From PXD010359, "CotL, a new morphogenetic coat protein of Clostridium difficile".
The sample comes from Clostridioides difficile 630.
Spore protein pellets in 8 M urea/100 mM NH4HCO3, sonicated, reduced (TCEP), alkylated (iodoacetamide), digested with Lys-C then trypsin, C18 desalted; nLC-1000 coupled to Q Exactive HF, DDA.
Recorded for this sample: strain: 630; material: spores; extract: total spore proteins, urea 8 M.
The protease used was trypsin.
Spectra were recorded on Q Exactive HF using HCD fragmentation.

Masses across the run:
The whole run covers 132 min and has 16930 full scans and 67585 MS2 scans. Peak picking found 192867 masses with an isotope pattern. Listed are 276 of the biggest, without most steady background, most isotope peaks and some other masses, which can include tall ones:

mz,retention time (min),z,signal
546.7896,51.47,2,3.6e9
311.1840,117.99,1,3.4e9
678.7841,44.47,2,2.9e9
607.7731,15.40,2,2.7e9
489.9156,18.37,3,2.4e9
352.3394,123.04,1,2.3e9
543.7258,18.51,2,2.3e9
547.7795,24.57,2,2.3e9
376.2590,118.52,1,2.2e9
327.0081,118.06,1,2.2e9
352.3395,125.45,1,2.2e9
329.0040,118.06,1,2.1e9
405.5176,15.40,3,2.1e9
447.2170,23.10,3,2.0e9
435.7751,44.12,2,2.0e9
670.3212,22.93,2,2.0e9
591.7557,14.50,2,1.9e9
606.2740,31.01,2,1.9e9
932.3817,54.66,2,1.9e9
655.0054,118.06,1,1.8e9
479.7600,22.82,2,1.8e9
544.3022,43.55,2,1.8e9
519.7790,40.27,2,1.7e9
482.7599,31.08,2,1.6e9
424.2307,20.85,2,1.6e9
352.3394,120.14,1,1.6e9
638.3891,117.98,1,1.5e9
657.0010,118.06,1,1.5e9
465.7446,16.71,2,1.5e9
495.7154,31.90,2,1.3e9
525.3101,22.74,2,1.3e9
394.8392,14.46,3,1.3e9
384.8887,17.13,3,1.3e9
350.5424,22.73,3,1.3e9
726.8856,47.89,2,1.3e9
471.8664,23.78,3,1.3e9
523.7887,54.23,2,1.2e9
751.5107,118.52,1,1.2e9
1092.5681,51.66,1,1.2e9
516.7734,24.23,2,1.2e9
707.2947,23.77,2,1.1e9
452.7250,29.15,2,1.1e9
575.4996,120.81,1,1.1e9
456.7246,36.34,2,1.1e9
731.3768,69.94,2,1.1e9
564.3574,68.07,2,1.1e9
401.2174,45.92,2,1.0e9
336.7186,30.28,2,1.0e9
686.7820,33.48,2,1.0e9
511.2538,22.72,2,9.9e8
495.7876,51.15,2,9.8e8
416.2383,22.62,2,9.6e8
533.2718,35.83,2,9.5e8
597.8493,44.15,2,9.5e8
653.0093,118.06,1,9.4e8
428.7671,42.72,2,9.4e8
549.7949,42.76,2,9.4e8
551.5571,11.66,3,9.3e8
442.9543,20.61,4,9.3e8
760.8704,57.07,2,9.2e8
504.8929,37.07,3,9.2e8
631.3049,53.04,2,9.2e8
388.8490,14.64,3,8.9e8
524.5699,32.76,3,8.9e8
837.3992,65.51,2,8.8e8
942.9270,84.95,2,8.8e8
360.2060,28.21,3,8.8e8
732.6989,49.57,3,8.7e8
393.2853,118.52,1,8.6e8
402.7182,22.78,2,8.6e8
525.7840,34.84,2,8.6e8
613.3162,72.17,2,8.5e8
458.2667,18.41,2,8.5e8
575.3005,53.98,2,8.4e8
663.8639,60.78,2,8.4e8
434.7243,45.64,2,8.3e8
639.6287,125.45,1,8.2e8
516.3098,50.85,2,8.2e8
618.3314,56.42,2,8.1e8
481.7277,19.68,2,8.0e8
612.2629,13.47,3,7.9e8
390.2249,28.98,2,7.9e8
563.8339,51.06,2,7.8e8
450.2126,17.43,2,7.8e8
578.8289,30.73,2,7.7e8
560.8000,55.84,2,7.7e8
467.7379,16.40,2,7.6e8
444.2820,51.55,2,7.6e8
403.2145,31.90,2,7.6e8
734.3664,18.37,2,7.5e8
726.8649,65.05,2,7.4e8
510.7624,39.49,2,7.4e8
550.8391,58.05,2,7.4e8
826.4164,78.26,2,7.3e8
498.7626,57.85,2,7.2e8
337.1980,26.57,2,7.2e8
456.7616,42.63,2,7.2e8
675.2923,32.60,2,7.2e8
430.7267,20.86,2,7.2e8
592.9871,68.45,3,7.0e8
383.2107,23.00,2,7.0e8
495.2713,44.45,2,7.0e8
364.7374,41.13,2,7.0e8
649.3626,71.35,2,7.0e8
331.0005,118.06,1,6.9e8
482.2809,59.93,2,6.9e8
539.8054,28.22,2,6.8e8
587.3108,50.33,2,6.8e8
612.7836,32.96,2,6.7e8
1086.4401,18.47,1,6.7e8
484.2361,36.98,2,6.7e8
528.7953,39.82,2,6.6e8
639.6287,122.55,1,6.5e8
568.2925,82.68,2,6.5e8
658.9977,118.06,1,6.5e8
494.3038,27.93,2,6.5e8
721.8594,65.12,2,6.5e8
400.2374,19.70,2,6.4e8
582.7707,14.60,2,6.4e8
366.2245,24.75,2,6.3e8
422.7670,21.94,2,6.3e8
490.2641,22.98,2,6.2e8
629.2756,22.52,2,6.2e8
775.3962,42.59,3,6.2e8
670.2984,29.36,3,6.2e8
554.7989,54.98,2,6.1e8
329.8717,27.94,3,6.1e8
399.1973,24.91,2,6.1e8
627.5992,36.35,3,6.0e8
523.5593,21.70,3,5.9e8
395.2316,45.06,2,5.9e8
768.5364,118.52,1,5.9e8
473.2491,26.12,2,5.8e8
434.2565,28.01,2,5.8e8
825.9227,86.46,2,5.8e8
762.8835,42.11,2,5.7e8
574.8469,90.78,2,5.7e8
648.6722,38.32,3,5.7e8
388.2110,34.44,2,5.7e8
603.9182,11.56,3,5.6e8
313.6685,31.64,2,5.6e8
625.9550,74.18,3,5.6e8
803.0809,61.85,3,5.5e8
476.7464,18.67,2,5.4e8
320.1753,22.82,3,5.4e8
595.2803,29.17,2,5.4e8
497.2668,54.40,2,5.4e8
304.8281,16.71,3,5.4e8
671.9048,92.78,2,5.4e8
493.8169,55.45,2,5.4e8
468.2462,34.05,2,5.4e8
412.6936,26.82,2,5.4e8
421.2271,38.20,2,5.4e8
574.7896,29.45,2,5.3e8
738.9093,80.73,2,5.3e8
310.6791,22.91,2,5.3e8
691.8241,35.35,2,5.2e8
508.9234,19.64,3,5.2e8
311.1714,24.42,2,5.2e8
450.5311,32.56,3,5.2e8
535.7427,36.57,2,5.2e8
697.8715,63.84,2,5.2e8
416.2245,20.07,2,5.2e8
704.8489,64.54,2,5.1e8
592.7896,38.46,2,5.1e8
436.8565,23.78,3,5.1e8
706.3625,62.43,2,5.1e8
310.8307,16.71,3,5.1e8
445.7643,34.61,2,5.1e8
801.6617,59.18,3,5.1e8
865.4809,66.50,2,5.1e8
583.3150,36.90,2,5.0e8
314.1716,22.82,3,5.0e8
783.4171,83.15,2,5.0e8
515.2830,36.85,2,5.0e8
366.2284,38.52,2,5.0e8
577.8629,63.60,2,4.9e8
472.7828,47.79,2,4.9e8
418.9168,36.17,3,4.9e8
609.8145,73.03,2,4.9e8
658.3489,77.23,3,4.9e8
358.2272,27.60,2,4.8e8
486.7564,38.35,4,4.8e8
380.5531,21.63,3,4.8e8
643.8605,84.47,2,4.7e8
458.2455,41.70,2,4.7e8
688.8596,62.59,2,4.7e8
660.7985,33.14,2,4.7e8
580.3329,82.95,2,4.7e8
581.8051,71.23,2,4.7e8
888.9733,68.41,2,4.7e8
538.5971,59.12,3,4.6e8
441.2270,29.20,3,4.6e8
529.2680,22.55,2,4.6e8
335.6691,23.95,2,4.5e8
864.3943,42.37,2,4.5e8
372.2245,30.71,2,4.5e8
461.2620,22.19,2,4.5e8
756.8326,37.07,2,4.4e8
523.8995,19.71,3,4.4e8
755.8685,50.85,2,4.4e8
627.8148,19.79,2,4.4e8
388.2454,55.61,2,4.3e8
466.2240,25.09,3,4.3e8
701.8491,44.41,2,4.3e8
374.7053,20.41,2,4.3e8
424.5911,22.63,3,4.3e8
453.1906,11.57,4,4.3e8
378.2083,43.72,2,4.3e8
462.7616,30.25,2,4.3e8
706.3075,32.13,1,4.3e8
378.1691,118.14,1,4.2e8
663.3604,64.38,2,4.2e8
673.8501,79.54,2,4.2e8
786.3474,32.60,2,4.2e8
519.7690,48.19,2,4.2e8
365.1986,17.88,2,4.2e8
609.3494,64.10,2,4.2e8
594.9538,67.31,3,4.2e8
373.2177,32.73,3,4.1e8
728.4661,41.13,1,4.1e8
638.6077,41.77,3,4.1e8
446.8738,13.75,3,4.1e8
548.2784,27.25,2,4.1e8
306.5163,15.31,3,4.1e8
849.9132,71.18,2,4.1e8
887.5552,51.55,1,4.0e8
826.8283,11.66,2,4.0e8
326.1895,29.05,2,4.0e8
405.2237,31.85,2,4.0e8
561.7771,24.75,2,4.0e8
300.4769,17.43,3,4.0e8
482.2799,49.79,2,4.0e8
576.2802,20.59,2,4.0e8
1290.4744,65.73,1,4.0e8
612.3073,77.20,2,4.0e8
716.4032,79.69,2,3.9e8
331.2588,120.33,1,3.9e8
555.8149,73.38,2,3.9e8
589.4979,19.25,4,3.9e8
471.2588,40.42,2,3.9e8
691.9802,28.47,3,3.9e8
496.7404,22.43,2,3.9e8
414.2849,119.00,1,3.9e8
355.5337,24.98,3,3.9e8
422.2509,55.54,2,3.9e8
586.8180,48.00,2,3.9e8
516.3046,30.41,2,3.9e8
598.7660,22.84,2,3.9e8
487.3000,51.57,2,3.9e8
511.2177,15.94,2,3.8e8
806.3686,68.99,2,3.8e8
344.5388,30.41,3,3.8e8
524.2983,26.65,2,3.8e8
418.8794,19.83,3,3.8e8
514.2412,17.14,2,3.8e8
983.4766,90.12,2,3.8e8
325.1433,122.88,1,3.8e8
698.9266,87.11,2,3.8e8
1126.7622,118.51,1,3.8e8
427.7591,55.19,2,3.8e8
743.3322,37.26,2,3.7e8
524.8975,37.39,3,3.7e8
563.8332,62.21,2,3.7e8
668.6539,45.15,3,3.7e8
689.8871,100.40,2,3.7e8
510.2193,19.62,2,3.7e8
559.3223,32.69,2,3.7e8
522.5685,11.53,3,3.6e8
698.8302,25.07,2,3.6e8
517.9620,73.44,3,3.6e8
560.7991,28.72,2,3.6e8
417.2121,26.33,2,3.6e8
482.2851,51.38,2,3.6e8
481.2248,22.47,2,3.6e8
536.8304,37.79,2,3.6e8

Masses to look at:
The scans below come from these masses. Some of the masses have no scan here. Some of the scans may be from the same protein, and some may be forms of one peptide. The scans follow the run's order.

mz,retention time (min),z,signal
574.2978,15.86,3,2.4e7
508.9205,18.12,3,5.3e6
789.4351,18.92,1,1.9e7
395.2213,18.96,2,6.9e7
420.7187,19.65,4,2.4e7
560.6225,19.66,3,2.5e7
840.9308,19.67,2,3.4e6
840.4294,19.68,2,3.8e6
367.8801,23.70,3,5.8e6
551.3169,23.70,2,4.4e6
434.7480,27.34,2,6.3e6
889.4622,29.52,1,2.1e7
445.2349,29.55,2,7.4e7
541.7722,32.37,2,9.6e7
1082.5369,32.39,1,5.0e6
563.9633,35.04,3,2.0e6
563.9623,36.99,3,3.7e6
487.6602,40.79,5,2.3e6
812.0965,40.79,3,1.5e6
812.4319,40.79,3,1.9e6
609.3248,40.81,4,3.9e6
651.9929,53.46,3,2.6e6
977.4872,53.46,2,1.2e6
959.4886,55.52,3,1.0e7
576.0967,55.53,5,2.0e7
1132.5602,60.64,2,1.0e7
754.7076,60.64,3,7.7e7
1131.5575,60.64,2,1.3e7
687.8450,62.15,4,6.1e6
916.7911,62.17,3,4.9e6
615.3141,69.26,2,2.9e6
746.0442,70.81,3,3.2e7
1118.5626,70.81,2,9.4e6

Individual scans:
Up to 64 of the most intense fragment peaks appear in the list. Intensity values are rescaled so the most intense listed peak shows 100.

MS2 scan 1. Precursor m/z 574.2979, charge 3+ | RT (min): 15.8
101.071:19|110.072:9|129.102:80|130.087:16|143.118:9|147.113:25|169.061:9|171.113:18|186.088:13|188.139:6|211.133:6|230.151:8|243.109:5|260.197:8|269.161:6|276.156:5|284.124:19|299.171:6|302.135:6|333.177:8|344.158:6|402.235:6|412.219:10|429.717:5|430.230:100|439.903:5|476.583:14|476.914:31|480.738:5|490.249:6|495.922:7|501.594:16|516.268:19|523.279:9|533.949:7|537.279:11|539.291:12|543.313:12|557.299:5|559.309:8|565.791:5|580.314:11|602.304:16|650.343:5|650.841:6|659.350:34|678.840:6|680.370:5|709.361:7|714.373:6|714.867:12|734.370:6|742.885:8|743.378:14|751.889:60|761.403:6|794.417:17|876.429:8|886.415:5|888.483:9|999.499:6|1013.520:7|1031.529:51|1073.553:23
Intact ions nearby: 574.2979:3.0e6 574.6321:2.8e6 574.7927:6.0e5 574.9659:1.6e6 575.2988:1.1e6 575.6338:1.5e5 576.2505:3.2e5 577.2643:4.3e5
Possible sequences:
1. IGQGTK[+57.0215]PGMGGHLPGEK [40%]
2. IGQGTKPGM[+57.0215]GGHLPGEK [10%]
3. [+57.0215]-IGQGTKPGMGGHLPGEK [5%]
These differ only in where the modification sits.
Peak annotations, assuming the first: 101.071 immonium Q, 110.072 immonium H, 129.102 y1-H2O, 130.087 y1-NH3, 143.118 a2, 147.113 y1, 171.113 b2, 243.109 internal GQG, 276.156 y2, 284.124 internal PGE, 299.171 b3, 333.177 y3, 344.158 internal GQGT, 412.219 y4-H2O, 430.230 y4, 543.313 y5, 680.370 y6, 794.417 y8

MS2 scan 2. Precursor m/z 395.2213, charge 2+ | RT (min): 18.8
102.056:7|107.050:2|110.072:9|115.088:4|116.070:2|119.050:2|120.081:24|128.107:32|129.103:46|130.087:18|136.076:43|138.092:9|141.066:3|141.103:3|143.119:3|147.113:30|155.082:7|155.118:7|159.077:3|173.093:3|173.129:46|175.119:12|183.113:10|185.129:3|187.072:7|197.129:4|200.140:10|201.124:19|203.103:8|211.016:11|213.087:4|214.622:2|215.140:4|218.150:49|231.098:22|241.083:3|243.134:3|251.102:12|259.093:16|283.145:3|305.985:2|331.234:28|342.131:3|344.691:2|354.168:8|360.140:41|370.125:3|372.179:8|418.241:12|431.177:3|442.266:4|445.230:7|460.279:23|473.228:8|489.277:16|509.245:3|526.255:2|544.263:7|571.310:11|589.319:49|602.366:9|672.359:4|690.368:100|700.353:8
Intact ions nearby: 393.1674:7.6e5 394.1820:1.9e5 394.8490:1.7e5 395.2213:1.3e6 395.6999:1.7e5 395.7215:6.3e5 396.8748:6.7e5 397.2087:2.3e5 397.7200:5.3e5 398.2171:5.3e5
Possible sequences:
1. VTEEIAK [99%]
Peak annotations: 102.056 immonium E, 129.103 y1-H2O, 130.087 y1-NH3, 147.113 y1, 173.129 a2, 183.113 b2-H2O, 185.129 internal IA, 200.140 y2-H2O, 201.124 b2, 203.103 internal TE-CO, 213.087 internal TE-H2O, 215.140 internal EI-CO, 218.150 y2, 231.098 internal TE, 241.083 internal EE-H2O, 243.134 internal EI, 259.093 internal EE, 331.234 y3, 342.131 internal TEE-H2O, 354.168 internal EEI-H2O, 360.140 internal TEE, 372.179 internal EEI, 442.266 y4-H2O, 460.279 y4, 473.228 internal TEEI, 571.310 y5-H2O, 589.319 y5, 672.359 y6-H2O, 690.368 y6

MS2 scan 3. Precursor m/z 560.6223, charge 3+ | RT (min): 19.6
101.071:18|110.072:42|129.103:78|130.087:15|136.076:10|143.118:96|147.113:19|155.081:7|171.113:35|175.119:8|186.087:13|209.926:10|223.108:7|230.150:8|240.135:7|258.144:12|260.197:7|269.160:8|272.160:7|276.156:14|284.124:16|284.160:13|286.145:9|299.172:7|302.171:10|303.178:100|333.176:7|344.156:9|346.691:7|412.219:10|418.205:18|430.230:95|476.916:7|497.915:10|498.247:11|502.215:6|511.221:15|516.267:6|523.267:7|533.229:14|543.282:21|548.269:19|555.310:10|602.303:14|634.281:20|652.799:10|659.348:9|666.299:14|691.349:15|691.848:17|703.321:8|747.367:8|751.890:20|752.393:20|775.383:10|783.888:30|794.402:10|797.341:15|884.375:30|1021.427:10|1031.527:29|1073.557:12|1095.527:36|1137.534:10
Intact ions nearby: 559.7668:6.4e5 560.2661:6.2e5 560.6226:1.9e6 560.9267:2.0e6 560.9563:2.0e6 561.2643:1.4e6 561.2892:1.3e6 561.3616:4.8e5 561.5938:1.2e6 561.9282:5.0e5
Possible sequences:
1. IGQGTKPGM[+15.9949]GGHLPGEK [99%]
Peak annotations: 101.071 immonium Q, 110.072 immonium H, 129.103 y1-H2O, 130.087 y1-NH3, 143.118 a2, 147.113 y1, 155.081 internal PG, 171.113 b2, 186.087 internal GQ, 230.150 internal TK, 258.144 y2-H2O, 272.160 y5++, 276.156 y2, 284.124 internal PGE, 299.172 b3, 333.176 y3, 344.156 internal GQGT, 412.219 y4-H2O, 430.230 y4, 516.267 y11-CH4SO++, 548.269 y11++, 659.348 y14-CH4SO++, 691.349 y14++, 691.848 y14++ iso1, 751.890 y16-CH4SO++, 752.393 y16-CH4SO++ iso1, 775.383 y16-NH3++, 783.888 y16++, 1031.527 y11-CH4SO, 1095.527 y11

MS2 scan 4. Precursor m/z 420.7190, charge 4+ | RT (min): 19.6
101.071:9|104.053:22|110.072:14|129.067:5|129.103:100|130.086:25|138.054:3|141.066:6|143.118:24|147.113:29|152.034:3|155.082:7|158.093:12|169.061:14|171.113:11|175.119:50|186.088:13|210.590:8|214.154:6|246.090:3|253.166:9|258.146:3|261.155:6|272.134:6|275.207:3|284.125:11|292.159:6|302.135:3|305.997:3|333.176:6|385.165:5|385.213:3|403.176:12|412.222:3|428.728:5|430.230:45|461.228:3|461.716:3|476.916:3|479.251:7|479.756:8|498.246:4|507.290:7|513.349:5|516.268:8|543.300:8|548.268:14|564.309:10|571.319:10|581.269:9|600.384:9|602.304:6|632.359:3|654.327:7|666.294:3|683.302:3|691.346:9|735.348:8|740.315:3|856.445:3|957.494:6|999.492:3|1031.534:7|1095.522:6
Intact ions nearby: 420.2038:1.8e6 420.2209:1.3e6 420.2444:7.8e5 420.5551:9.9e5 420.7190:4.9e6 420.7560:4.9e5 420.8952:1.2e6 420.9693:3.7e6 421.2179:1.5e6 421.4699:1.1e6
Same neutral mass as scan 3, at another charge and at about the same time. The peaks in common include that scan's b2, y1, y3, y4, y11, y11++ and y14++.
Possible sequences:
1. IGQGTKPGM[+15.9949]GGHLPGEK [90%]
Peak annotations: 101.071 immonium Q, 104.053 immonium M, 110.072 immonium H, 129.103 y1-H2O, 130.086 y1-NH3, 143.118 a2, 147.113 y1, 171.113 b2, 258.146 y2-H2O, 284.125 internal PGE, 333.176 y3, 412.222 y4-H2O, 430.230 y4, 461.228 y14+++, 516.268 y11-CH4SO++, 548.268 y11++, 654.327 y13-NH3++, 691.346 y14++, 1095.522 y11

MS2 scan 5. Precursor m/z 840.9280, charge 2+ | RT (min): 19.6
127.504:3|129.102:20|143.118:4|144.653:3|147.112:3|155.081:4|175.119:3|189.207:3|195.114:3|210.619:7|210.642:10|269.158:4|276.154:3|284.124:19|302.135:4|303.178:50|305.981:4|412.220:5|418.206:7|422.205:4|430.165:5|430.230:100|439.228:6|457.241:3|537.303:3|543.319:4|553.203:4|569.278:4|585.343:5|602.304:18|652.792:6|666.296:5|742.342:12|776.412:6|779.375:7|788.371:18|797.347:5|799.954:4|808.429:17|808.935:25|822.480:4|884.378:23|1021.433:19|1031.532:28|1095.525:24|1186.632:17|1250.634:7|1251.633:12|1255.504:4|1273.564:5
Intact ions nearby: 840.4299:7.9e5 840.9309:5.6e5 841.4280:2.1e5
Possible sequences:
1. IGQGTKPGM[+15.9949]GGHLPGEK with an M+1 precursor [85%]
Peak annotations: 129.102 y1-H2O, 143.118 a2, 147.112 y1, 276.154 y2, 284.124 internal PGE, 412.220 y4-H2O, 430.230 y4, 439.228 b5-H2O, 457.241 b5, 543.319 y5, 569.278 b12++, 776.412 y8-H2O, 808.429 precursor-CH4SO++, 808.935 precursor-CH4SO++ iso1, 1031.532 y11-CH4SO, 1095.525 y11, 1186.632 b13-CH4SO, 1250.634 b13, 1251.633 b13 iso1

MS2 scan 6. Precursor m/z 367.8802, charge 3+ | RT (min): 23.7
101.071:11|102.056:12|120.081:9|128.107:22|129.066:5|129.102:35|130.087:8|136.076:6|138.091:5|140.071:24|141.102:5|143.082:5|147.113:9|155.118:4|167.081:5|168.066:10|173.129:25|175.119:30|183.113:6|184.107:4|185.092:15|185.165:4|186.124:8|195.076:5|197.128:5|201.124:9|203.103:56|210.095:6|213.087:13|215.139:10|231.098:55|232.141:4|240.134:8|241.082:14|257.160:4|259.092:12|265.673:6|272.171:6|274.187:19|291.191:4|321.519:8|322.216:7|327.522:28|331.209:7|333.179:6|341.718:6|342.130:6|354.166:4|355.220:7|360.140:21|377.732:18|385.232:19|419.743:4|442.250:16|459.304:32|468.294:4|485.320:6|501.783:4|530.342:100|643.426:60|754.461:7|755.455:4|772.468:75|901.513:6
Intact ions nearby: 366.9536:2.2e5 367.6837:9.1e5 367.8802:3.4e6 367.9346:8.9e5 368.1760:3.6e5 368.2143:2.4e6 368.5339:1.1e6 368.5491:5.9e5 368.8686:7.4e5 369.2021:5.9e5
Relative to scan 2, the neutral mass is about 312.19 Da heavier. Shared peaks include that scan's b2. Shifted by that mass: scan 2's y1 to 459.304 (y3 here), y2 to 530.342 (y4 here), y3 to 643.426 (y5 here), y4 to 772.468 (y6 here), y5 to 901.513 (y7 here).
Possible sequences:
1. VTEEIAK[+57.0215]VR [75%]
Peak annotations: 102.056 immonium E, 173.129 a2, 175.119 y1, 183.113 b2-H2O, 201.124 b2, 203.103 internal TE-CO, 213.087 internal TE-H2O, 231.098 internal TE, 241.082 internal EE-H2O, 257.160 y2-NH3, 259.092 internal EE, 265.673 y4++, 274.187 y2, 322.216 y5++, 342.130 internal TEE-H2O, 360.140 internal TEE, 377.732 y6-H2O++, 442.250 y7-H2O++, 459.304 y3, 501.783 y8++, 530.342 y4, 643.426 y5, 754.461 y6-H2O, 772.468 y6, 901.513 y7

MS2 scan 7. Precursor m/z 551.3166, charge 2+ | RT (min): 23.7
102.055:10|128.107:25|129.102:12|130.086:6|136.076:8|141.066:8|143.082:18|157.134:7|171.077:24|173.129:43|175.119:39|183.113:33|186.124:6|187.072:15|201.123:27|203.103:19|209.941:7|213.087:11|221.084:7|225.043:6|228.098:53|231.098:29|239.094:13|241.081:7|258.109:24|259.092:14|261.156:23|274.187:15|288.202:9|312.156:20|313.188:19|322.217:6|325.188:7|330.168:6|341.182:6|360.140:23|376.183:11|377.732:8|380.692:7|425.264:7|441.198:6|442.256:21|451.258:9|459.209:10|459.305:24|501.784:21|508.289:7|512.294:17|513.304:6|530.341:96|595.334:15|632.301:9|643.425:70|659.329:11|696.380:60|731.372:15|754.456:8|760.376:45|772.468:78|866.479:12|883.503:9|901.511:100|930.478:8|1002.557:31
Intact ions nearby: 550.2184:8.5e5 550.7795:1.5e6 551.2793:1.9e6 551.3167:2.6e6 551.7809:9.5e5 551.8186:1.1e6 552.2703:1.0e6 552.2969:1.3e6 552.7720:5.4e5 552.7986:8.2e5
Against scan 2, this peptide measures about 312.19 Da heavier. Shared peaks include scan 2's b2. Moved by the same mass: that scan's y1 to 459.305 (y3 here), y2 to 530.341 (y4 here), y3 to 643.425 (y5 here), y4 to 772.468 (y6 here), y5 to 901.511 (y7 here).
Possible sequences:
1. VTEEIAK[+57.0215]VR [90%]
Peak annotations: 102.055 immonium E, 173.129 a2, 175.119 y1, 183.113 b2-H2O, 201.123 b2, 203.103 internal TE-CO, 213.087 internal TE-H2O, 231.098 internal TE, 241.081 internal EE-H2O, 259.092 internal EE, 274.187 y2, 312.156 b3-H2O, 322.217 y5++, 330.168 b3, 360.140 internal TEE, 377.732 y6-H2O++, 441.198 b4-H2O, 442.256 y7-H2O++, 451.258 y7++, 459.209 b4, 459.305 y3, 501.784 y8++, 530.341 y4, 643.425 y5, 754.456 y6-H2O, 772.468 y6, 883.503 y7-H2O, 901.511 y7, 1002.557 y8

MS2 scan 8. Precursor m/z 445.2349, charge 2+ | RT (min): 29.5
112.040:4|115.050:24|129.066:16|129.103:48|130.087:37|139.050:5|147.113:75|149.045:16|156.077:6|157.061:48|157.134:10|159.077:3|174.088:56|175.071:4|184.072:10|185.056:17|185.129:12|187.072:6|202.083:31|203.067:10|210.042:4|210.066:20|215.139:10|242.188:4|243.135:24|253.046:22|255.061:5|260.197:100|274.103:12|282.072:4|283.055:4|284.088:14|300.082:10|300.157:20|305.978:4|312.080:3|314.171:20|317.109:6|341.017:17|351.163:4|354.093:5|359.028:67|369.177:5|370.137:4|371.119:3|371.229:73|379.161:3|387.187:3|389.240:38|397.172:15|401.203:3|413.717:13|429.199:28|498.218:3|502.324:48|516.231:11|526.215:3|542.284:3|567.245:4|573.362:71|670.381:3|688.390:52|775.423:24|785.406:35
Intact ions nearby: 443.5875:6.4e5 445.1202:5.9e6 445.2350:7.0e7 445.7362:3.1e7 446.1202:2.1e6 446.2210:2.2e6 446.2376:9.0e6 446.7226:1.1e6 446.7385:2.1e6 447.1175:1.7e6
Possible sequences:
1. NSDAIEIK [99%]
Peak annotations: 129.103 y1-H2O, 130.087 y1-NH3, 147.113 y1, 157.134 internal AI-CO, 159.077 internal DA-CO, 174.088 a2, 175.071 internal SD-CO, 184.072 b2-H2O, 185.056 b2-NH3, 185.129 internal AI, 187.072 internal DA, 202.083 b2, 203.067 internal SD, 215.139 internal IE-CO, 242.188 y2-H2O, 243.135 internal IE, 260.197 y2, 274.103 internal SDA, 300.082 b3-NH3, 300.157 internal DAI, 314.171 internal AIE, 317.109 b3, 370.137 b4-H2O, 371.119 b4-NH3, 371.229 y3-H2O, 387.187 internal SDAI, 389.240 y3, 429.199 internal DAIE, 502.324 y4, 573.362 y5, 670.381 y6-H2O, 688.390 y6, 775.423 y7

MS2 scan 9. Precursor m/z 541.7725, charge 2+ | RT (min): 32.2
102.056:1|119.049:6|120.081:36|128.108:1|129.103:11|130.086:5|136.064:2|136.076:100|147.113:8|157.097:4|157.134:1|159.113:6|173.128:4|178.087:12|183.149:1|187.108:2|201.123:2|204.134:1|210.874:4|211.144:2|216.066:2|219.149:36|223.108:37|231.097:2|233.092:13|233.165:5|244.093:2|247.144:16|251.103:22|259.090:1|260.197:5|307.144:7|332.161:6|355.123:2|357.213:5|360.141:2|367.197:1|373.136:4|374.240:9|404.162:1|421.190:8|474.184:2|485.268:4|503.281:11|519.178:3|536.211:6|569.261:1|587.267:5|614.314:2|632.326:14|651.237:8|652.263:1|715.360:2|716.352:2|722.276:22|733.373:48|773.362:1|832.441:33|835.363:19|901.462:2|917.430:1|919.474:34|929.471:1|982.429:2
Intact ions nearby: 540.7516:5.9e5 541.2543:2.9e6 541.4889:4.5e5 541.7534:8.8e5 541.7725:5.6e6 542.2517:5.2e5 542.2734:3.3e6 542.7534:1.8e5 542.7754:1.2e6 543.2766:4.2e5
Possible sequences:
1. YSVTEENLK [99%]
Peak annotations: 102.056 immonium E, 129.103 y1-H2O, 130.086 y1-NH3, 136.076 immonium Y, 147.113 y1, 159.113 internal SV-CO, 173.128 internal VT-CO, 187.108 internal SV, 201.123 internal VT, 223.108 a2, 231.097 internal TE, 233.092 b2-H2O, 244.093 internal EN, 251.103 b2, 260.197 y2, 332.161 b3-H2O, 355.123 internal EEN-H2O, 357.213 y3-NH3, 360.141 internal TEE, 373.136 internal EEN, 374.240 y3, 474.184 internal TEEN, 485.268 y4-H2O, 503.281 y4, 614.314 y5-H2O, 632.326 y5, 715.360 y6-H2O, 716.352 y6-NH3, 733.373 y6, 832.441 y7, 901.462 y8-H2O, 919.474 y8
Likely interfering peptide: VFIADDNC[+57.0215]K, charge 2, m/z 541.25; its peaks: 247.144 b2, 307.144 y2, 536.211 y4, 651.237 y5, 722.276 y6, 835.363 y7, 982.429 y8

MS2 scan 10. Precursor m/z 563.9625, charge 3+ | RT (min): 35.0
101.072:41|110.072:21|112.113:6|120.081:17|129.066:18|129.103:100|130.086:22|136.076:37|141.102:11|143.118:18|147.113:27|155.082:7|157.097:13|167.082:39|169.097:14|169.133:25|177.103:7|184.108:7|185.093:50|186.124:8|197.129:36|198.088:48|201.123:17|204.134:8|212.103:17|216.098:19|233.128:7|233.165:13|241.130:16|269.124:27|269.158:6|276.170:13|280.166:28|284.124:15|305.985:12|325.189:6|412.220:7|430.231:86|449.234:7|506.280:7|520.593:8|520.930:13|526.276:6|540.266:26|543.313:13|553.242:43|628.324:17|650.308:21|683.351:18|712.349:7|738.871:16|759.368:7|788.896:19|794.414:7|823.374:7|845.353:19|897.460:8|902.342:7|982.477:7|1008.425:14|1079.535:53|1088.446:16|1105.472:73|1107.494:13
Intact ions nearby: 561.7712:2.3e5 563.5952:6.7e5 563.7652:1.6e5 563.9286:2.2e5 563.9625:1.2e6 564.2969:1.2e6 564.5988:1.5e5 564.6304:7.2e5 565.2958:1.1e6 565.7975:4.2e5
Possible sequences:
1. [+26.0157]-IGQGTKPGMGGHLPGEK [65%]
Peak annotations: 101.072 immonium Q, 110.072 immonium H, 112.113 a1, 129.103 y1-H2O, 130.086 y1-NH3, 147.113 y1, 169.133 a2, 197.129 b2, 284.124 internal PGE, 325.189 b3, 412.220 y4-H2O, 430.231 y4, 540.266 y11++, 543.313 y5, 683.351 y14++, 738.871 y15-NH3++, 794.414 y8, 982.477 y10, 1079.535 y11

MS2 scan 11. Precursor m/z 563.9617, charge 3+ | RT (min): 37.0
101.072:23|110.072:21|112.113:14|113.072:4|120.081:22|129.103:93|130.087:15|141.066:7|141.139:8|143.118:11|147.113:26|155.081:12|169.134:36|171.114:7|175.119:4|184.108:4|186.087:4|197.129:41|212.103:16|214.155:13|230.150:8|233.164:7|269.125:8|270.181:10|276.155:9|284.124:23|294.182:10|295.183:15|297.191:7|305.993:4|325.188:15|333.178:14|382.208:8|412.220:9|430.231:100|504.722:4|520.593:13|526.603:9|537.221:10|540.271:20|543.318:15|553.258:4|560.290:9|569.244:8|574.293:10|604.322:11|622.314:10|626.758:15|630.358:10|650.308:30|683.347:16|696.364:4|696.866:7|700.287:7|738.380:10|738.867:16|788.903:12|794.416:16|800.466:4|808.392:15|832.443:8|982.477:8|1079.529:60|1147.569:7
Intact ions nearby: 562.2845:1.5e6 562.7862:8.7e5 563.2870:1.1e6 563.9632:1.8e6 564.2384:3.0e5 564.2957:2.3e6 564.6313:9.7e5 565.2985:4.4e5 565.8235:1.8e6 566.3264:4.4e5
Relative to scan 4, this peptide measures about 10.02 Da heavier. Shared peaks include that scan's y1, y3 and y4.
Possible sequences:
1. [+26.0157]-IGQGTKPGMGGHLPGEK [65%]
Peak annotations: 101.072 immonium Q, 110.072 immonium H, 112.113 a1, 129.103 y1-H2O, 130.087 y1-NH3, 147.113 y1, 155.081 internal PG, 169.134 a2, 186.087 internal GQ, 197.129 b2, 230.150 internal TK, 276.155 y2, 284.124 internal PGE, 297.191 a3, 325.188 b3, 333.178 y3, 382.208 b4, 412.220 y4-H2O, 430.231 y4, 537.221 internal PGMGGH, 540.271 y11++, 543.318 y5, 574.293 b12++, 604.322 y12++, 622.314 b13-NH3++, 683.347 y14++, 738.380 y15-H2O++, 738.867 y15-NH3++, 794.416 y8, 982.477 y10, 1079.529 y11, 1147.569 b12

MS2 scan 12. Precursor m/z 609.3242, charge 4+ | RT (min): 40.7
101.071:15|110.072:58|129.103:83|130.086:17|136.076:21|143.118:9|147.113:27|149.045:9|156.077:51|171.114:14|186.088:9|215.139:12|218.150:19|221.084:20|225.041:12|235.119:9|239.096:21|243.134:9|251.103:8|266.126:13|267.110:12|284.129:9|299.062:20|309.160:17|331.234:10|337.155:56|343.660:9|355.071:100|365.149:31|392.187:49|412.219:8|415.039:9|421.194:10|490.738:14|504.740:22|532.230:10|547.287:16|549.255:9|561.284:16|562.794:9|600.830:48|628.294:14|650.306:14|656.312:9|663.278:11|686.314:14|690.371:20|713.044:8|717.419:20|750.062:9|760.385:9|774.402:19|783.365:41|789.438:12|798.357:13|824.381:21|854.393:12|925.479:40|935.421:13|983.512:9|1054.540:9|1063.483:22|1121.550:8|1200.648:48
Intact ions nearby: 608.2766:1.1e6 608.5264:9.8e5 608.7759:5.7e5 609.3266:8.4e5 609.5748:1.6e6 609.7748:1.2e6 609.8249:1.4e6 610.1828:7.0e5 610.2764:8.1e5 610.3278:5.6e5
Relative to scan 2, the neutral mass is about 1644.84 Da heavier. Shared peaks include that scan's y1, y2, y3 and y6.
Possible sequences:
1. IGQGTKPGMGGHLPGEKVTEEIAK [90%]
Peak annotations: 101.071 immonium Q, 110.072 immonium H, 129.103 y1-H2O, 130.086 y1-NH3, 143.118 a2, 147.113 y1, 171.114 b2, 218.150 y2, 331.234 y3, 412.219 b13+++, 561.284 b12++, 600.830 y11++, 690.371 y6, 774.402 y23+++, 789.438 y7, 925.479 y18++, 1121.550 b12, 1200.648 y11

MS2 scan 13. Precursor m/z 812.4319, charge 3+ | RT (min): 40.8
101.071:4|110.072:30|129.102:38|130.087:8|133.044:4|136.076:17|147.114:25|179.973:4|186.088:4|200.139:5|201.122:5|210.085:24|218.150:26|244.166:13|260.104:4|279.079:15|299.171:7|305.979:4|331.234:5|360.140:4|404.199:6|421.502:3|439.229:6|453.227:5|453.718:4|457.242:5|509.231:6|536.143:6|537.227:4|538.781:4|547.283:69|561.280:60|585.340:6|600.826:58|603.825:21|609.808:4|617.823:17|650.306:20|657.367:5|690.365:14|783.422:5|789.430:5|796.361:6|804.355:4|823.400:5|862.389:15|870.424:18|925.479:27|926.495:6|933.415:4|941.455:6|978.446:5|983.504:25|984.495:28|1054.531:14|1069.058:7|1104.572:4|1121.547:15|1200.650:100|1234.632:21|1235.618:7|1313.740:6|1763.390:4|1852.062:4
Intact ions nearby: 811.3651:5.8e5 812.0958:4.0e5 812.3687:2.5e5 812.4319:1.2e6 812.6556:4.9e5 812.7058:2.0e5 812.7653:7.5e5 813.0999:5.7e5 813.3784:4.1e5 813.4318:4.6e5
Possible sequences:
1. IGQGTKPGMGGHLPGEKVTEEIAK with an M+1 precursor [90%]
Peak annotations: 101.071 immonium Q, 110.072 immonium H, 129.102 y1-H2O, 130.087 y1-NH3, 147.114 y1, 186.088 internal GQ, 200.139 y2-H2O, 201.122 y2-NH3, 218.150 y2, 299.171 b3, 331.234 y3, 360.140 internal TEE, 439.229 b5-H2O, 457.242 b5, 537.227 internal PGMGGH, 561.280 b12++, 585.340 b6, 600.826 y11++, 617.823 b13++, 657.367 y12++, 690.365 y6, 789.430 y7, 925.479 y18++, 984.495 b11, 1121.547 b12, 1200.650 y11, 1234.632 b13, 1313.740 y12

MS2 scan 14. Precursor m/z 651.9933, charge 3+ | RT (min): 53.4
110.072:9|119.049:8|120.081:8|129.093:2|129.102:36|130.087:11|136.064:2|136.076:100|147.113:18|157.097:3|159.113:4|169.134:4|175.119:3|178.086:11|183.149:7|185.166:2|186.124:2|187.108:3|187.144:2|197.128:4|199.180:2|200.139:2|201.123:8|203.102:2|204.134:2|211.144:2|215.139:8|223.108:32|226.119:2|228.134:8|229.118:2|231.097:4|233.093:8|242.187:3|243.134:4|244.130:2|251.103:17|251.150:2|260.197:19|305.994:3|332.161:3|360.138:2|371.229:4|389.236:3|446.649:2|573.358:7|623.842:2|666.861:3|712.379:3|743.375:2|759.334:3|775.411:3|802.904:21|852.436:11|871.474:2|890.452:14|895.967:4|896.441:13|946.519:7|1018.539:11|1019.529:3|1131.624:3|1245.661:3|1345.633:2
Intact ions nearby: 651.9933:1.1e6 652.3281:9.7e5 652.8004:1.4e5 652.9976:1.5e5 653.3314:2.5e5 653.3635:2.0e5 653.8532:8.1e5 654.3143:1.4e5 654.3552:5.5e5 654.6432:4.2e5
Against scan 9, the neutral mass is about 871.43 Da heavier. The peaks in common include scan 9's b2, y1 and y2. Shifted by that mass: that scan's y3 to 1245.661 (y11 here).
Possible sequences:
1. YSVTEENLKN[+0.9840]SDAIEIK [98%]
Peak annotations: 129.102 y1-H2O, 130.087 y1-NH3, 136.076 immonium Y, 147.113 y1, 159.113 internal SV-CO, 187.108 internal SV, 200.139 internal NL-CO, 201.123 internal VT, 203.102 internal TE-CO, 215.139 internal IE-CO, 223.108 a2, 228.134 internal NL, 231.097 internal TE, 233.093 b2-H2O, 242.187 y2-H2O, 243.134 internal IE, 244.130 internal KN[+0.9840], 251.103 b2, 260.197 y2, 332.161 b3-H2O, 360.138 internal TEE, 371.229 y3-H2O, 389.236 y3, 573.358 y5, 743.375 y13-H2O++, 775.411 y7, 802.904 y14++, 852.436 y15++, 890.452 y8, 895.967 y16++, 1018.539 y9, 1131.624 y10, 1245.661 y11

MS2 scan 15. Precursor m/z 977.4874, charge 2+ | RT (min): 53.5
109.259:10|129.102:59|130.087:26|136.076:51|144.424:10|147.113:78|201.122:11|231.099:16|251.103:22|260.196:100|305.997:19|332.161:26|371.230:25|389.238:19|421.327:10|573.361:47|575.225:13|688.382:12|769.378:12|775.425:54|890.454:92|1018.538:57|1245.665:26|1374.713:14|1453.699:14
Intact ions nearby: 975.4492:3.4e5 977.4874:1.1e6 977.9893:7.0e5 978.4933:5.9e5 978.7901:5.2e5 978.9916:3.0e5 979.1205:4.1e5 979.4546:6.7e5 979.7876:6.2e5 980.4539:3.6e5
The same neutral mass as scan 14, in a different charge state and at about the same time. Recurring here: that scan's y1, y2, y3, y5, y7, y8, y9 and y11.
Possible sequences:
1. YSVTEENLKN[+0.9840]SDAIEIK [98%]
Peak annotations: 129.102 y1-H2O, 130.087 y1-NH3, 136.076 immonium Y, 147.113 y1, 201.122 internal VT, 231.099 internal TE, 251.103 b2, 260.196 y2, 332.161 b3-H2O, 371.230 y3-H2O, 389.238 y3, 573.361 y5, 688.382 y6, 775.425 y7, 890.454 y8, 1018.538 y9, 1245.665 y11, 1374.713 y12

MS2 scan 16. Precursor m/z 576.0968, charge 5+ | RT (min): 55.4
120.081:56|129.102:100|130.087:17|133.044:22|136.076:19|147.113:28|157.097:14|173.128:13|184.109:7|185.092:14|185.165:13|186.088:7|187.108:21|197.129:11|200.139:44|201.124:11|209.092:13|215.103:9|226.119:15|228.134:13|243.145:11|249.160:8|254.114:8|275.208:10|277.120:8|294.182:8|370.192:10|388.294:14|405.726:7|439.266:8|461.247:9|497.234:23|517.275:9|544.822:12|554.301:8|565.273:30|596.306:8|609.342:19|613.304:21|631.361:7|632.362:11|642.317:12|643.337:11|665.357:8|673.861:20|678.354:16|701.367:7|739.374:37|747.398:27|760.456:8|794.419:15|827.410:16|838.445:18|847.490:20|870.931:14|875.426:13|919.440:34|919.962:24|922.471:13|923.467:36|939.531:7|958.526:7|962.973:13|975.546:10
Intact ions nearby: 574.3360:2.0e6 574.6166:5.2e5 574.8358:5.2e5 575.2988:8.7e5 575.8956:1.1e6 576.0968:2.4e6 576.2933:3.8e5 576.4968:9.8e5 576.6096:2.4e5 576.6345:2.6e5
Possible sequences:
1. NKPVGQDVISPSC[+57.0215]FEEIQSKEDLKK with an M+1 precursor [99%]
Peak annotations: 120.081 immonium F, 129.102 y1-H2O, 130.087 y1-NH3, 133.044 immonium C(cam), 147.113 y1, 157.097 internal VG, 173.128 internal IS-CO, 185.092 internal SP, 186.088 internal GQ, 187.108 internal DV-CO, 197.129 internal PV, 201.124 internal IS, 215.103 internal DV, 226.119 b2-NH3, 243.145 b2, 275.208 y2, 277.120 internal FE, 370.192 b7++, 388.294 y3, 439.266 b4, 497.234 internal PVGQD, 544.822 y9++, 596.306 internal PVGQDV, 609.342 y10++, 613.304 y15+++, 632.362 y5, 642.317 y16+++, 665.357 y11-NH3++, 673.861 y11++, 739.374 b7, 747.398 y12++, 760.456 y6, 827.410 y13++, 838.445 b8, 847.490 y7, 870.931 y14++, 958.526 y8-NH3, 962.973 y16++, 975.546 y8

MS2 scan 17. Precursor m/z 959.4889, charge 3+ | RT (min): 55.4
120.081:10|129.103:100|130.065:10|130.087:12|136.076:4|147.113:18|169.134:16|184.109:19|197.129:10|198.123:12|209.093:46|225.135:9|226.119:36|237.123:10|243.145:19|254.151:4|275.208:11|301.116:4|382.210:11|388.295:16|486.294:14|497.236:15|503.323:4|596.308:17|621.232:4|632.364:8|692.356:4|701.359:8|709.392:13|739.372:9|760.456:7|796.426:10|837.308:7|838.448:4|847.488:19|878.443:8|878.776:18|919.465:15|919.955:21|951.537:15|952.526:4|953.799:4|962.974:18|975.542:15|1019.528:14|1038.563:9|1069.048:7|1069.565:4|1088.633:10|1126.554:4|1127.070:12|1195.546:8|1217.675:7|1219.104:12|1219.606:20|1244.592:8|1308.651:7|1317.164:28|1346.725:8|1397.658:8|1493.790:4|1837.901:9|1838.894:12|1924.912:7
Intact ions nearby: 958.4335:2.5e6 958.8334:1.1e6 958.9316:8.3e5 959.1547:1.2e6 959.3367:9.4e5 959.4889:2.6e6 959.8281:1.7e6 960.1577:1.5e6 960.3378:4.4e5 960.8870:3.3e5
Possible sequences:
1. NKPVGQDVISPSC[+57.0215]FEEIQSKEDLKK with an M+1 precursor [99%]
Peak annotations: 120.081 immonium F, 129.103 y1-H2O, 130.087 y1-NH3, 147.113 y1, 169.134 internal PV-CO, 197.129 internal PV, 225.135 b2-H2O, 226.119 b2-NH3, 243.145 b2, 254.151 internal PVG, 275.208 y2, 301.116 internal GQD, 382.210 internal PVGQ, 388.295 y3, 486.294 y4-NH3, 497.236 internal PVGQD, 503.323 y4, 596.308 internal PVGQDV, 621.232 internal PSC[+57.0215]FE, 632.364 y5, 739.372 b7, 760.456 y6, 838.448 b8, 847.488 y7, 878.443 y23+++, 878.776 y23+++ iso1, 919.465 y15++, 951.537 b9, 962.974 y16++, 975.542 y8, 1019.528 y17++, 1038.563 b10, 1069.048 y18++, 1088.633 y9, 1126.554 y19++, 1217.675 y10, 1219.104 y21++, 1219.606 y21++ iso1, 1244.592 b22++, 1308.651 y23-NH3++, 1317.164 y23++, 1346.725 y11, 1493.790 y12, 1837.901 y15, 1838.894 y15 iso1, 1924.912 y16

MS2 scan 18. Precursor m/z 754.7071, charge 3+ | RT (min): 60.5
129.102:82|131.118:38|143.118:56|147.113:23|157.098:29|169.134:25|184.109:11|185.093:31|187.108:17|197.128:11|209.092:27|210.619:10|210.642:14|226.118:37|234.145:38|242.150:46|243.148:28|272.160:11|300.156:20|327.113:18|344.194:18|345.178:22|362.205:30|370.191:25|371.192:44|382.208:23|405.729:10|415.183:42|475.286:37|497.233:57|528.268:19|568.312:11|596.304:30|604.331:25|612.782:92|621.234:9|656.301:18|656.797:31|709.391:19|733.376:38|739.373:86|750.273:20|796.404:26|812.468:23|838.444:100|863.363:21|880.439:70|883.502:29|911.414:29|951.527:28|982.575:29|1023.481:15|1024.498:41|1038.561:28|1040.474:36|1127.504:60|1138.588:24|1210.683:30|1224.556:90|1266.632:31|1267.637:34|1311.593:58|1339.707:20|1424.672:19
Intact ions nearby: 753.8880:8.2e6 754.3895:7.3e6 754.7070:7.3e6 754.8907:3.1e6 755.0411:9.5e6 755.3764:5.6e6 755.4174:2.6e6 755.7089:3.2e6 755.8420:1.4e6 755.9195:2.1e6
Possible sequences:
1. NKPVGQDVISPSC[+57.0215]FEEIQSK [99%]
Peak annotations: 129.102 y1-H2O, 147.113 y1, 157.098 internal VG, 169.134 internal PV-CO, 185.093 internal SP, 197.128 internal PV, 226.118 b2-NH3, 234.145 y2, 242.150 internal IQ, 243.148 b2, 344.194 y3-H2O, 345.178 y3-NH3, 362.205 y3, 370.191 b7++, 371.192 internal EIQ, 382.208 internal PVGQ, 475.286 y4, 497.233 internal PVGQD, 568.312 b11++, 596.304 internal PVGQDV, 604.331 y5, 612.782 y10++, 621.234 internal PSC[+57.0215]FE, 656.301 y11++, 733.376 y6, 739.373 b7, 750.273 internal PSC[+57.0215]FEE, 838.444 b8, 880.439 y7, 951.527 b9, 1038.561 b10, 1040.474 y8, 1127.504 y9, 1224.556 y10, 1311.593 y11, 1424.672 y12

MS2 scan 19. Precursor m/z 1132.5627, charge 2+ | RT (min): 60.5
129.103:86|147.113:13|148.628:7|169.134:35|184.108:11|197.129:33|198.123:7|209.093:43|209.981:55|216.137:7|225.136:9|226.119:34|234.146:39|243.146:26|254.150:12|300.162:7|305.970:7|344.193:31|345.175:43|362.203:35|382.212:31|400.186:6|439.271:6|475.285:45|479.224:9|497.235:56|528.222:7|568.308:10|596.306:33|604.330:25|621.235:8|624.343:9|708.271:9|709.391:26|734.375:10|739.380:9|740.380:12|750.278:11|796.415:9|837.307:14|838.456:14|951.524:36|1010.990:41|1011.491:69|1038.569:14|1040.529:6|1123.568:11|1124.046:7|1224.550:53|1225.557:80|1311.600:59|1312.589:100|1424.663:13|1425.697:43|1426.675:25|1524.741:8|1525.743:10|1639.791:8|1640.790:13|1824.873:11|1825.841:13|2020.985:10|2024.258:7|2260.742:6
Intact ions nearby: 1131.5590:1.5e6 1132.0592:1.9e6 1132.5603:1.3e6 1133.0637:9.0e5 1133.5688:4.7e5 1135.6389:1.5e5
Possible sequences:
1. NKPVGQDVISPSC[+57.0215]FEEIQSK with an M+2 precursor [99%]
Peak annotations: 129.103 y1-H2O, 147.113 y1, 216.137 y2-H2O, 225.136 b2-H2O, 226.119 b2-NH3, 234.146 y2, 243.146 b2, 254.150 internal PVG, 344.193 y3-H2O, 345.175 y3-NH3, 362.203 y3, 382.212 internal PVGQ, 400.186 internal VGQD, 439.271 b4, 475.285 y4, 497.235 internal PVGQD, 568.308 b11++, 596.306 internal PVGQDV, 604.330 y5, 621.235 internal PSC[+57.0215]FE, 624.343 b6, 739.380 b7, 740.380 b7 iso1, 750.278 internal PSC[+57.0215]FEE, 838.456 b8, 951.524 b9, 1038.569 b10, 1224.550 y10, 1225.557 y10 iso1, 1311.600 y11, 1424.663 y12, 1640.790 b15-H2O

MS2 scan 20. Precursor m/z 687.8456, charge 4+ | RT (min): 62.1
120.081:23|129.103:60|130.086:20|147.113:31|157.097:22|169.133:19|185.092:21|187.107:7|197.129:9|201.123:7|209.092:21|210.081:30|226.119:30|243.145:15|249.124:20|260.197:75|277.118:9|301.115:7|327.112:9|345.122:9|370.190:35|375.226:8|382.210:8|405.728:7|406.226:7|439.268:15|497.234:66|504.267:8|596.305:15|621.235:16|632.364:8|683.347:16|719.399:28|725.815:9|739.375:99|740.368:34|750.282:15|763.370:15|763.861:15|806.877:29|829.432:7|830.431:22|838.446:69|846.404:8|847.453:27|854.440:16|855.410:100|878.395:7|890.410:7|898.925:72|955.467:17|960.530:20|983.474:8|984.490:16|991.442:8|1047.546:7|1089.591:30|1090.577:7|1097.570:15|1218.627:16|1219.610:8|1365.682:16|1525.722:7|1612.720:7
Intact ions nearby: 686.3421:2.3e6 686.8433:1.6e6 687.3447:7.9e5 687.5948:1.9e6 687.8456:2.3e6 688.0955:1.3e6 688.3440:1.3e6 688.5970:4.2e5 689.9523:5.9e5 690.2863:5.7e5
Possible sequences:
1. NKPVGQDVISPSC[+57.0215]FEEIQSKEDLK with an M+1 precursor [99%]
Peak annotations: 120.081 immonium F, 129.103 y1-H2O, 130.086 y1-NH3, 147.113 y1, 157.097 internal VG, 169.133 internal PV-CO, 185.092 internal SP, 197.129 internal PV, 201.123 internal IS, 226.119 b2-NH3, 243.145 b2, 249.124 internal FE-CO, 260.197 y2, 277.118 internal FE, 301.115 internal GQD, 327.112 internal PSC[+57.0215]-H2O, 345.122 internal PSC[+57.0215], 370.190 b7++, 375.226 y3, 382.210 internal PVGQ, 439.268 b4, 497.234 internal PVGQD, 504.267 y4, 596.305 internal PVGQDV, 621.235 internal PSC[+57.0215]FE, 632.364 y5, 683.347 y11++, 719.399 y6, 739.375 b7, 750.282 internal PSC[+57.0215]FEE, 763.370 y12++, 806.877 y13++, 829.432 y7-H2O, 830.431 y7-NH3, 838.446 b8, 846.404 y14-H2O++, 847.453 y7, 855.410 y14++, 890.410 y15-NH3++, 898.925 y15++, 955.467 y16++, 960.530 y8, 1089.591 y9, 1218.627 y10, 1365.682 y11, 1525.722 y12

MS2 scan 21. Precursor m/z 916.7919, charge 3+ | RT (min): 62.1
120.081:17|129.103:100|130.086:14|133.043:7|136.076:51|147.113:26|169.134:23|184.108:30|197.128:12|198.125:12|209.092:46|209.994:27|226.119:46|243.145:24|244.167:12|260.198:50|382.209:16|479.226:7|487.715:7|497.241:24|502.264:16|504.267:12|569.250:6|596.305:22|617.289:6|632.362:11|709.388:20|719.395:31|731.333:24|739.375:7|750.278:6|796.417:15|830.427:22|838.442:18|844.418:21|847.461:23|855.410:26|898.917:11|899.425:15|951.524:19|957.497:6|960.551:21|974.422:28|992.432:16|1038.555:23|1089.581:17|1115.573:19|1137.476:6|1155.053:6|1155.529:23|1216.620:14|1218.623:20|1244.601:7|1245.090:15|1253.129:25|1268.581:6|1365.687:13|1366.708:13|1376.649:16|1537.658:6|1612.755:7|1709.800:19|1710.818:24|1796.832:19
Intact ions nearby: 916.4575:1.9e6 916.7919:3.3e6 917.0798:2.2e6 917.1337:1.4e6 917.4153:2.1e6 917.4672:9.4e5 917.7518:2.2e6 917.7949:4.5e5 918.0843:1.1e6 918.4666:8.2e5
Possible sequences:
1. NKPVGQDVISPSC[+57.0215]FEEIQSKEDLK with an M+1 precursor [99%]
Peak annotations: 120.081 immonium F, 129.103 y1-H2O, 130.086 y1-NH3, 133.043 immonium C(cam), 147.113 y1, 169.134 internal PV-CO, 197.128 internal PV, 226.119 b2-NH3, 243.145 b2, 260.198 y2, 382.209 internal PVGQ, 504.267 y4, 596.305 internal PVGQDV, 632.362 y5, 719.395 y6, 739.375 b7, 750.278 internal PSC[+57.0215]FEE, 830.427 y7-NH3, 838.442 b8, 847.461 y7, 855.410 y14++, 898.917 y15++, 899.425 y15++ iso1, 951.524 b9, 1038.555 b10, 1089.581 y9, 1155.053 y20++, 1218.623 y10, 1244.601 b22++, 1253.129 y22++, 1365.687 y11, 1612.755 y13, 1709.800 y14, 1710.818 y14 iso1, 1796.832 y15

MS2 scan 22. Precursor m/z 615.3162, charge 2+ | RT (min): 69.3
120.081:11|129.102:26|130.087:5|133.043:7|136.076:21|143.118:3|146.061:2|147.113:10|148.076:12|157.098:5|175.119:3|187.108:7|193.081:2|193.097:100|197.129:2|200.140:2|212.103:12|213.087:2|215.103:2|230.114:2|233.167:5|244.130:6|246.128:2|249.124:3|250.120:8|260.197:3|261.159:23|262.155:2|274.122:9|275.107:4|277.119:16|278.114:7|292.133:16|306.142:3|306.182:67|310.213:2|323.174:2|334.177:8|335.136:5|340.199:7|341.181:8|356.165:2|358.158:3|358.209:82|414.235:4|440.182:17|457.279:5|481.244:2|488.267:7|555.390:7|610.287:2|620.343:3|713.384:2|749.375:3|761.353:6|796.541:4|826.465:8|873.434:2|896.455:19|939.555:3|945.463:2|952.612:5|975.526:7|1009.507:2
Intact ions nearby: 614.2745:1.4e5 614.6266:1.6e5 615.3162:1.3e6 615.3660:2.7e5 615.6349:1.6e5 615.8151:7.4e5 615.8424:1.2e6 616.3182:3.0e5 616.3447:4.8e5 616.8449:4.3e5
Possible sequences:
1. [+57.0215]-YIFEYVPNK [75%]
Peak annotations: 120.081 immonium F, 129.102 y1-H2O, 130.087 y1-NH3, 136.076 immonium Y, 147.113 y1, 193.097 a1, 197.129 internal VP, 212.103 internal PN, 244.130 y2-NH3, 249.124 internal FE-CO, 261.159 y2, 277.119 internal FE, 306.182 a2, 334.177 b2, 340.199 y3-H2O, 341.181 y3-NH3, 358.209 y3, 440.182 internal FEY, 457.279 y4, 481.244 b3, 610.287 b4, 620.343 y5, 896.455 y7

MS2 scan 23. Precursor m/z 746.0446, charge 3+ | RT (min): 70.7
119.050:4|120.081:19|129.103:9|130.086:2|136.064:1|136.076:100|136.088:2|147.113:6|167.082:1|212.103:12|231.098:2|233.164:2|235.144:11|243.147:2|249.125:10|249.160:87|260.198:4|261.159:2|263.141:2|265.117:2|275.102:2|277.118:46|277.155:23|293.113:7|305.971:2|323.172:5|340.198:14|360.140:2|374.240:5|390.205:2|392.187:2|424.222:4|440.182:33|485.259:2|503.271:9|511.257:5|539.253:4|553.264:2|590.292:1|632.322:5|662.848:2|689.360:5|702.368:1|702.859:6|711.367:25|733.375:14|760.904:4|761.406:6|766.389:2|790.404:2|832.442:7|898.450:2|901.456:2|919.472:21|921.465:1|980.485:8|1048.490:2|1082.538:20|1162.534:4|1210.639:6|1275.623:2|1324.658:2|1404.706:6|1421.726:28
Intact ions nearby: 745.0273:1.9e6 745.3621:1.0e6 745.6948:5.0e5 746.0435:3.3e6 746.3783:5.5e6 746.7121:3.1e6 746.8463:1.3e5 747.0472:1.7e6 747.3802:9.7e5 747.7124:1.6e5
Against scan 9, this peptide measures about 1153.58 Da heavier. Shared peaks include scan 9's y1, y2, y3, y5, y6, y7 and y8. Shifted by that mass: scan 9's b2 to 1404.706 (b11 here).
Possible sequences:
1. YIFEYVPNKYSVTEENLK [99%]
Peak annotations: 120.081 immonium F, 129.103 y1-H2O, 130.086 y1-NH3, 136.076 immonium Y, 147.113 y1, 212.103 internal PN, 231.098 internal TE, 233.164 internal IF-CO, 235.144 internal YV-CO, 243.147 internal NK, 249.125 internal FE-CO, 249.160 a2, 260.198 y2, 261.159 internal IF, 263.141 internal YV, 265.117 internal EY-CO, 275.102 internal EY-H2O, 277.118 internal FE, 277.155 b2, 293.113 internal EY, 340.198 internal PNK, 360.140 internal TEE, 374.240 y3, 390.205 internal IFE, 424.222 b3, 440.182 internal FEY, 539.253 internal FEYV, 553.264 b4, 590.292 internal PNKYS, 632.322 y5, 662.848 y11++, 689.360 internal PNKYSV, 702.368 y12-H2O++, 702.859 b11++, 711.367 y12++, 733.375 y6, 760.904 y13++, 761.406 y13++ iso1, 832.442 y7, 898.450 y15-NH3++, 901.456 y8-H2O, 919.472 y8, 980.485 y16++, 1082.538 y9, 1210.639 y10, 1324.658 y11, 1404.706 b11, 1421.726 y12

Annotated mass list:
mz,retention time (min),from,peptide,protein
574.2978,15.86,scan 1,IGQGTK[+57.0215]PGMGGHLPGEK (only a guess),"Oxidative stress glutamate synthase (Q18A21), if the peptide is right"
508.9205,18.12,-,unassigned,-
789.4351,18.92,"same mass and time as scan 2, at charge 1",VTEEIAK,Oxidative stress glutamate synthase (Q18A21)
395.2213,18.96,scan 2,VTEEIAK,Oxidative stress glutamate synthase (Q18A21)
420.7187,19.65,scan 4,IGQGTKPGM[+15.9949]GGHLPGEK,Oxidative stress glutamate synthase (Q18A21)
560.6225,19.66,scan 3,IGQGTKPGM[+15.9949]GGHLPGEK,Oxidative stress glutamate synthase (Q18A21)
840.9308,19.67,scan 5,IGQGTKPGM[+15.9949]GGHLPGEK with an M+1 precursor,Oxidative stress glutamate synthase (Q18A21)
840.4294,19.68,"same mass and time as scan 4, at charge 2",IGQGTKPGM[+15.9949]GGHLPGEK,Oxidative stress glutamate synthase (Q18A21)
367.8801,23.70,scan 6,VTEEIAK[+57.0215]VR (uncertain),"Oxidative stress glutamate synthase (Q18A21), if the peptide is right"
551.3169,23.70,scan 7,VTEEIAK[+57.0215]VR,Oxidative stress glutamate synthase (Q18A21)
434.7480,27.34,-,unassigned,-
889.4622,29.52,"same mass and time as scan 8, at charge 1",NSDAIEIK,Oxidative stress glutamate synthase (Q18A21)
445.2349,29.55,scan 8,NSDAIEIK,Oxidative stress glutamate synthase (Q18A21)
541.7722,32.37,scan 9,YSVTEENLK,Oxidative stress glutamate synthase (Q18A21)
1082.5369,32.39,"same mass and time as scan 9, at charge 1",YSVTEENLK,Oxidative stress glutamate synthase (Q18A21)
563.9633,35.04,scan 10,[+26.0157]-IGQGTKPGMGGHLPGEK (uncertain),"Oxidative stress glutamate synthase (Q18A21), if the peptide is right"
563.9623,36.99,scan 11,[+26.0157]-IGQGTKPGMGGHLPGEK (uncertain),"Oxidative stress glutamate synthase (Q18A21), if the peptide is right"
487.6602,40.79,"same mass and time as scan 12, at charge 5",IGQGTKPGMGGHLPGEKVTEEIAK,Oxidative stress glutamate synthase (Q18A21)
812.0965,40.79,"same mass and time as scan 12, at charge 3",IGQGTKPGMGGHLPGEKVTEEIAK,Oxidative stress glutamate synthase (Q18A21)
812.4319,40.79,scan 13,IGQGTKPGMGGHLPGEKVTEEIAK with an M+1 precursor,Oxidative stress glutamate synthase (Q18A21)
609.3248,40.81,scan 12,IGQGTKPGMGGHLPGEKVTEEIAK,Oxidative stress glutamate synthase (Q18A21)
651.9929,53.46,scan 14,YSVTEENLKN[+0.9840]SDAIEIK,Oxidative stress glutamate synthase (Q18A21)
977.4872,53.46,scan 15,YSVTEENLKN[+0.9840]SDAIEIK,Oxidative stress glutamate synthase (Q18A21)
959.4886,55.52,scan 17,NKPVGQDVISPSC[+57.0215]FEEIQSKEDLKK with an M+1 precursor,Oxidative stress glutamate synthase (Q18A21)
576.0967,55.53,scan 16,NKPVGQDVISPSC[+57.0215]FEEIQSKEDLKK with an M+1 precursor,Oxidative stress glutamate synthase (Q18A21)
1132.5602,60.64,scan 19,NKPVGQDVISPSC[+57.0215]FEEIQSK with an M+2 precursor,Oxidative stress glutamate synthase (Q18A21)
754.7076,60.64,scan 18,NKPVGQDVISPSC[+57.0215]FEEIQSK,Oxidative stress glutamate synthase (Q18A21)
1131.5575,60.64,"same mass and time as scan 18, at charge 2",NKPVGQDVISPSC[+57.0215]FEEIQSK,Oxidative stress glutamate synthase (Q18A21)
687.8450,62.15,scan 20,NKPVGQDVISPSC[+57.0215]FEEIQSKEDLK with an M+1 precursor,Oxidative stress glutamate synthase (Q18A21)
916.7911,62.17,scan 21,NKPVGQDVISPSC[+57.0215]FEEIQSKEDLK with an M+1 precursor,Oxidative stress glutamate synthase (Q18A21)
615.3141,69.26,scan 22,[+57.0215]-YIFEYVPNK (uncertain),"Oxidative stress glutamate synthase (Q18A21), if the peptide is right"
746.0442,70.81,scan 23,YIFEYVPNKYSVTEENLK,Oxidative stress glutamate synthase (Q18A21)
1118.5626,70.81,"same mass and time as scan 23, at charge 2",YIFEYVPNKYSVTEENLK,Oxidative stress glutamate synthase (Q18A21)

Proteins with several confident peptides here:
- Scans 2, 3, 4, 5, 7, 8, 9, 12, 13, 14, 15, 16, 17, 18, 19, 20, 21 and 23: 11 peptides of Oxidative stress glutamate synthase (CD630_08280, Q18A21). These scans cover residues 205-281 of its 480 residues. Scans 1, 6, 10, 11 and 22 may belong here too.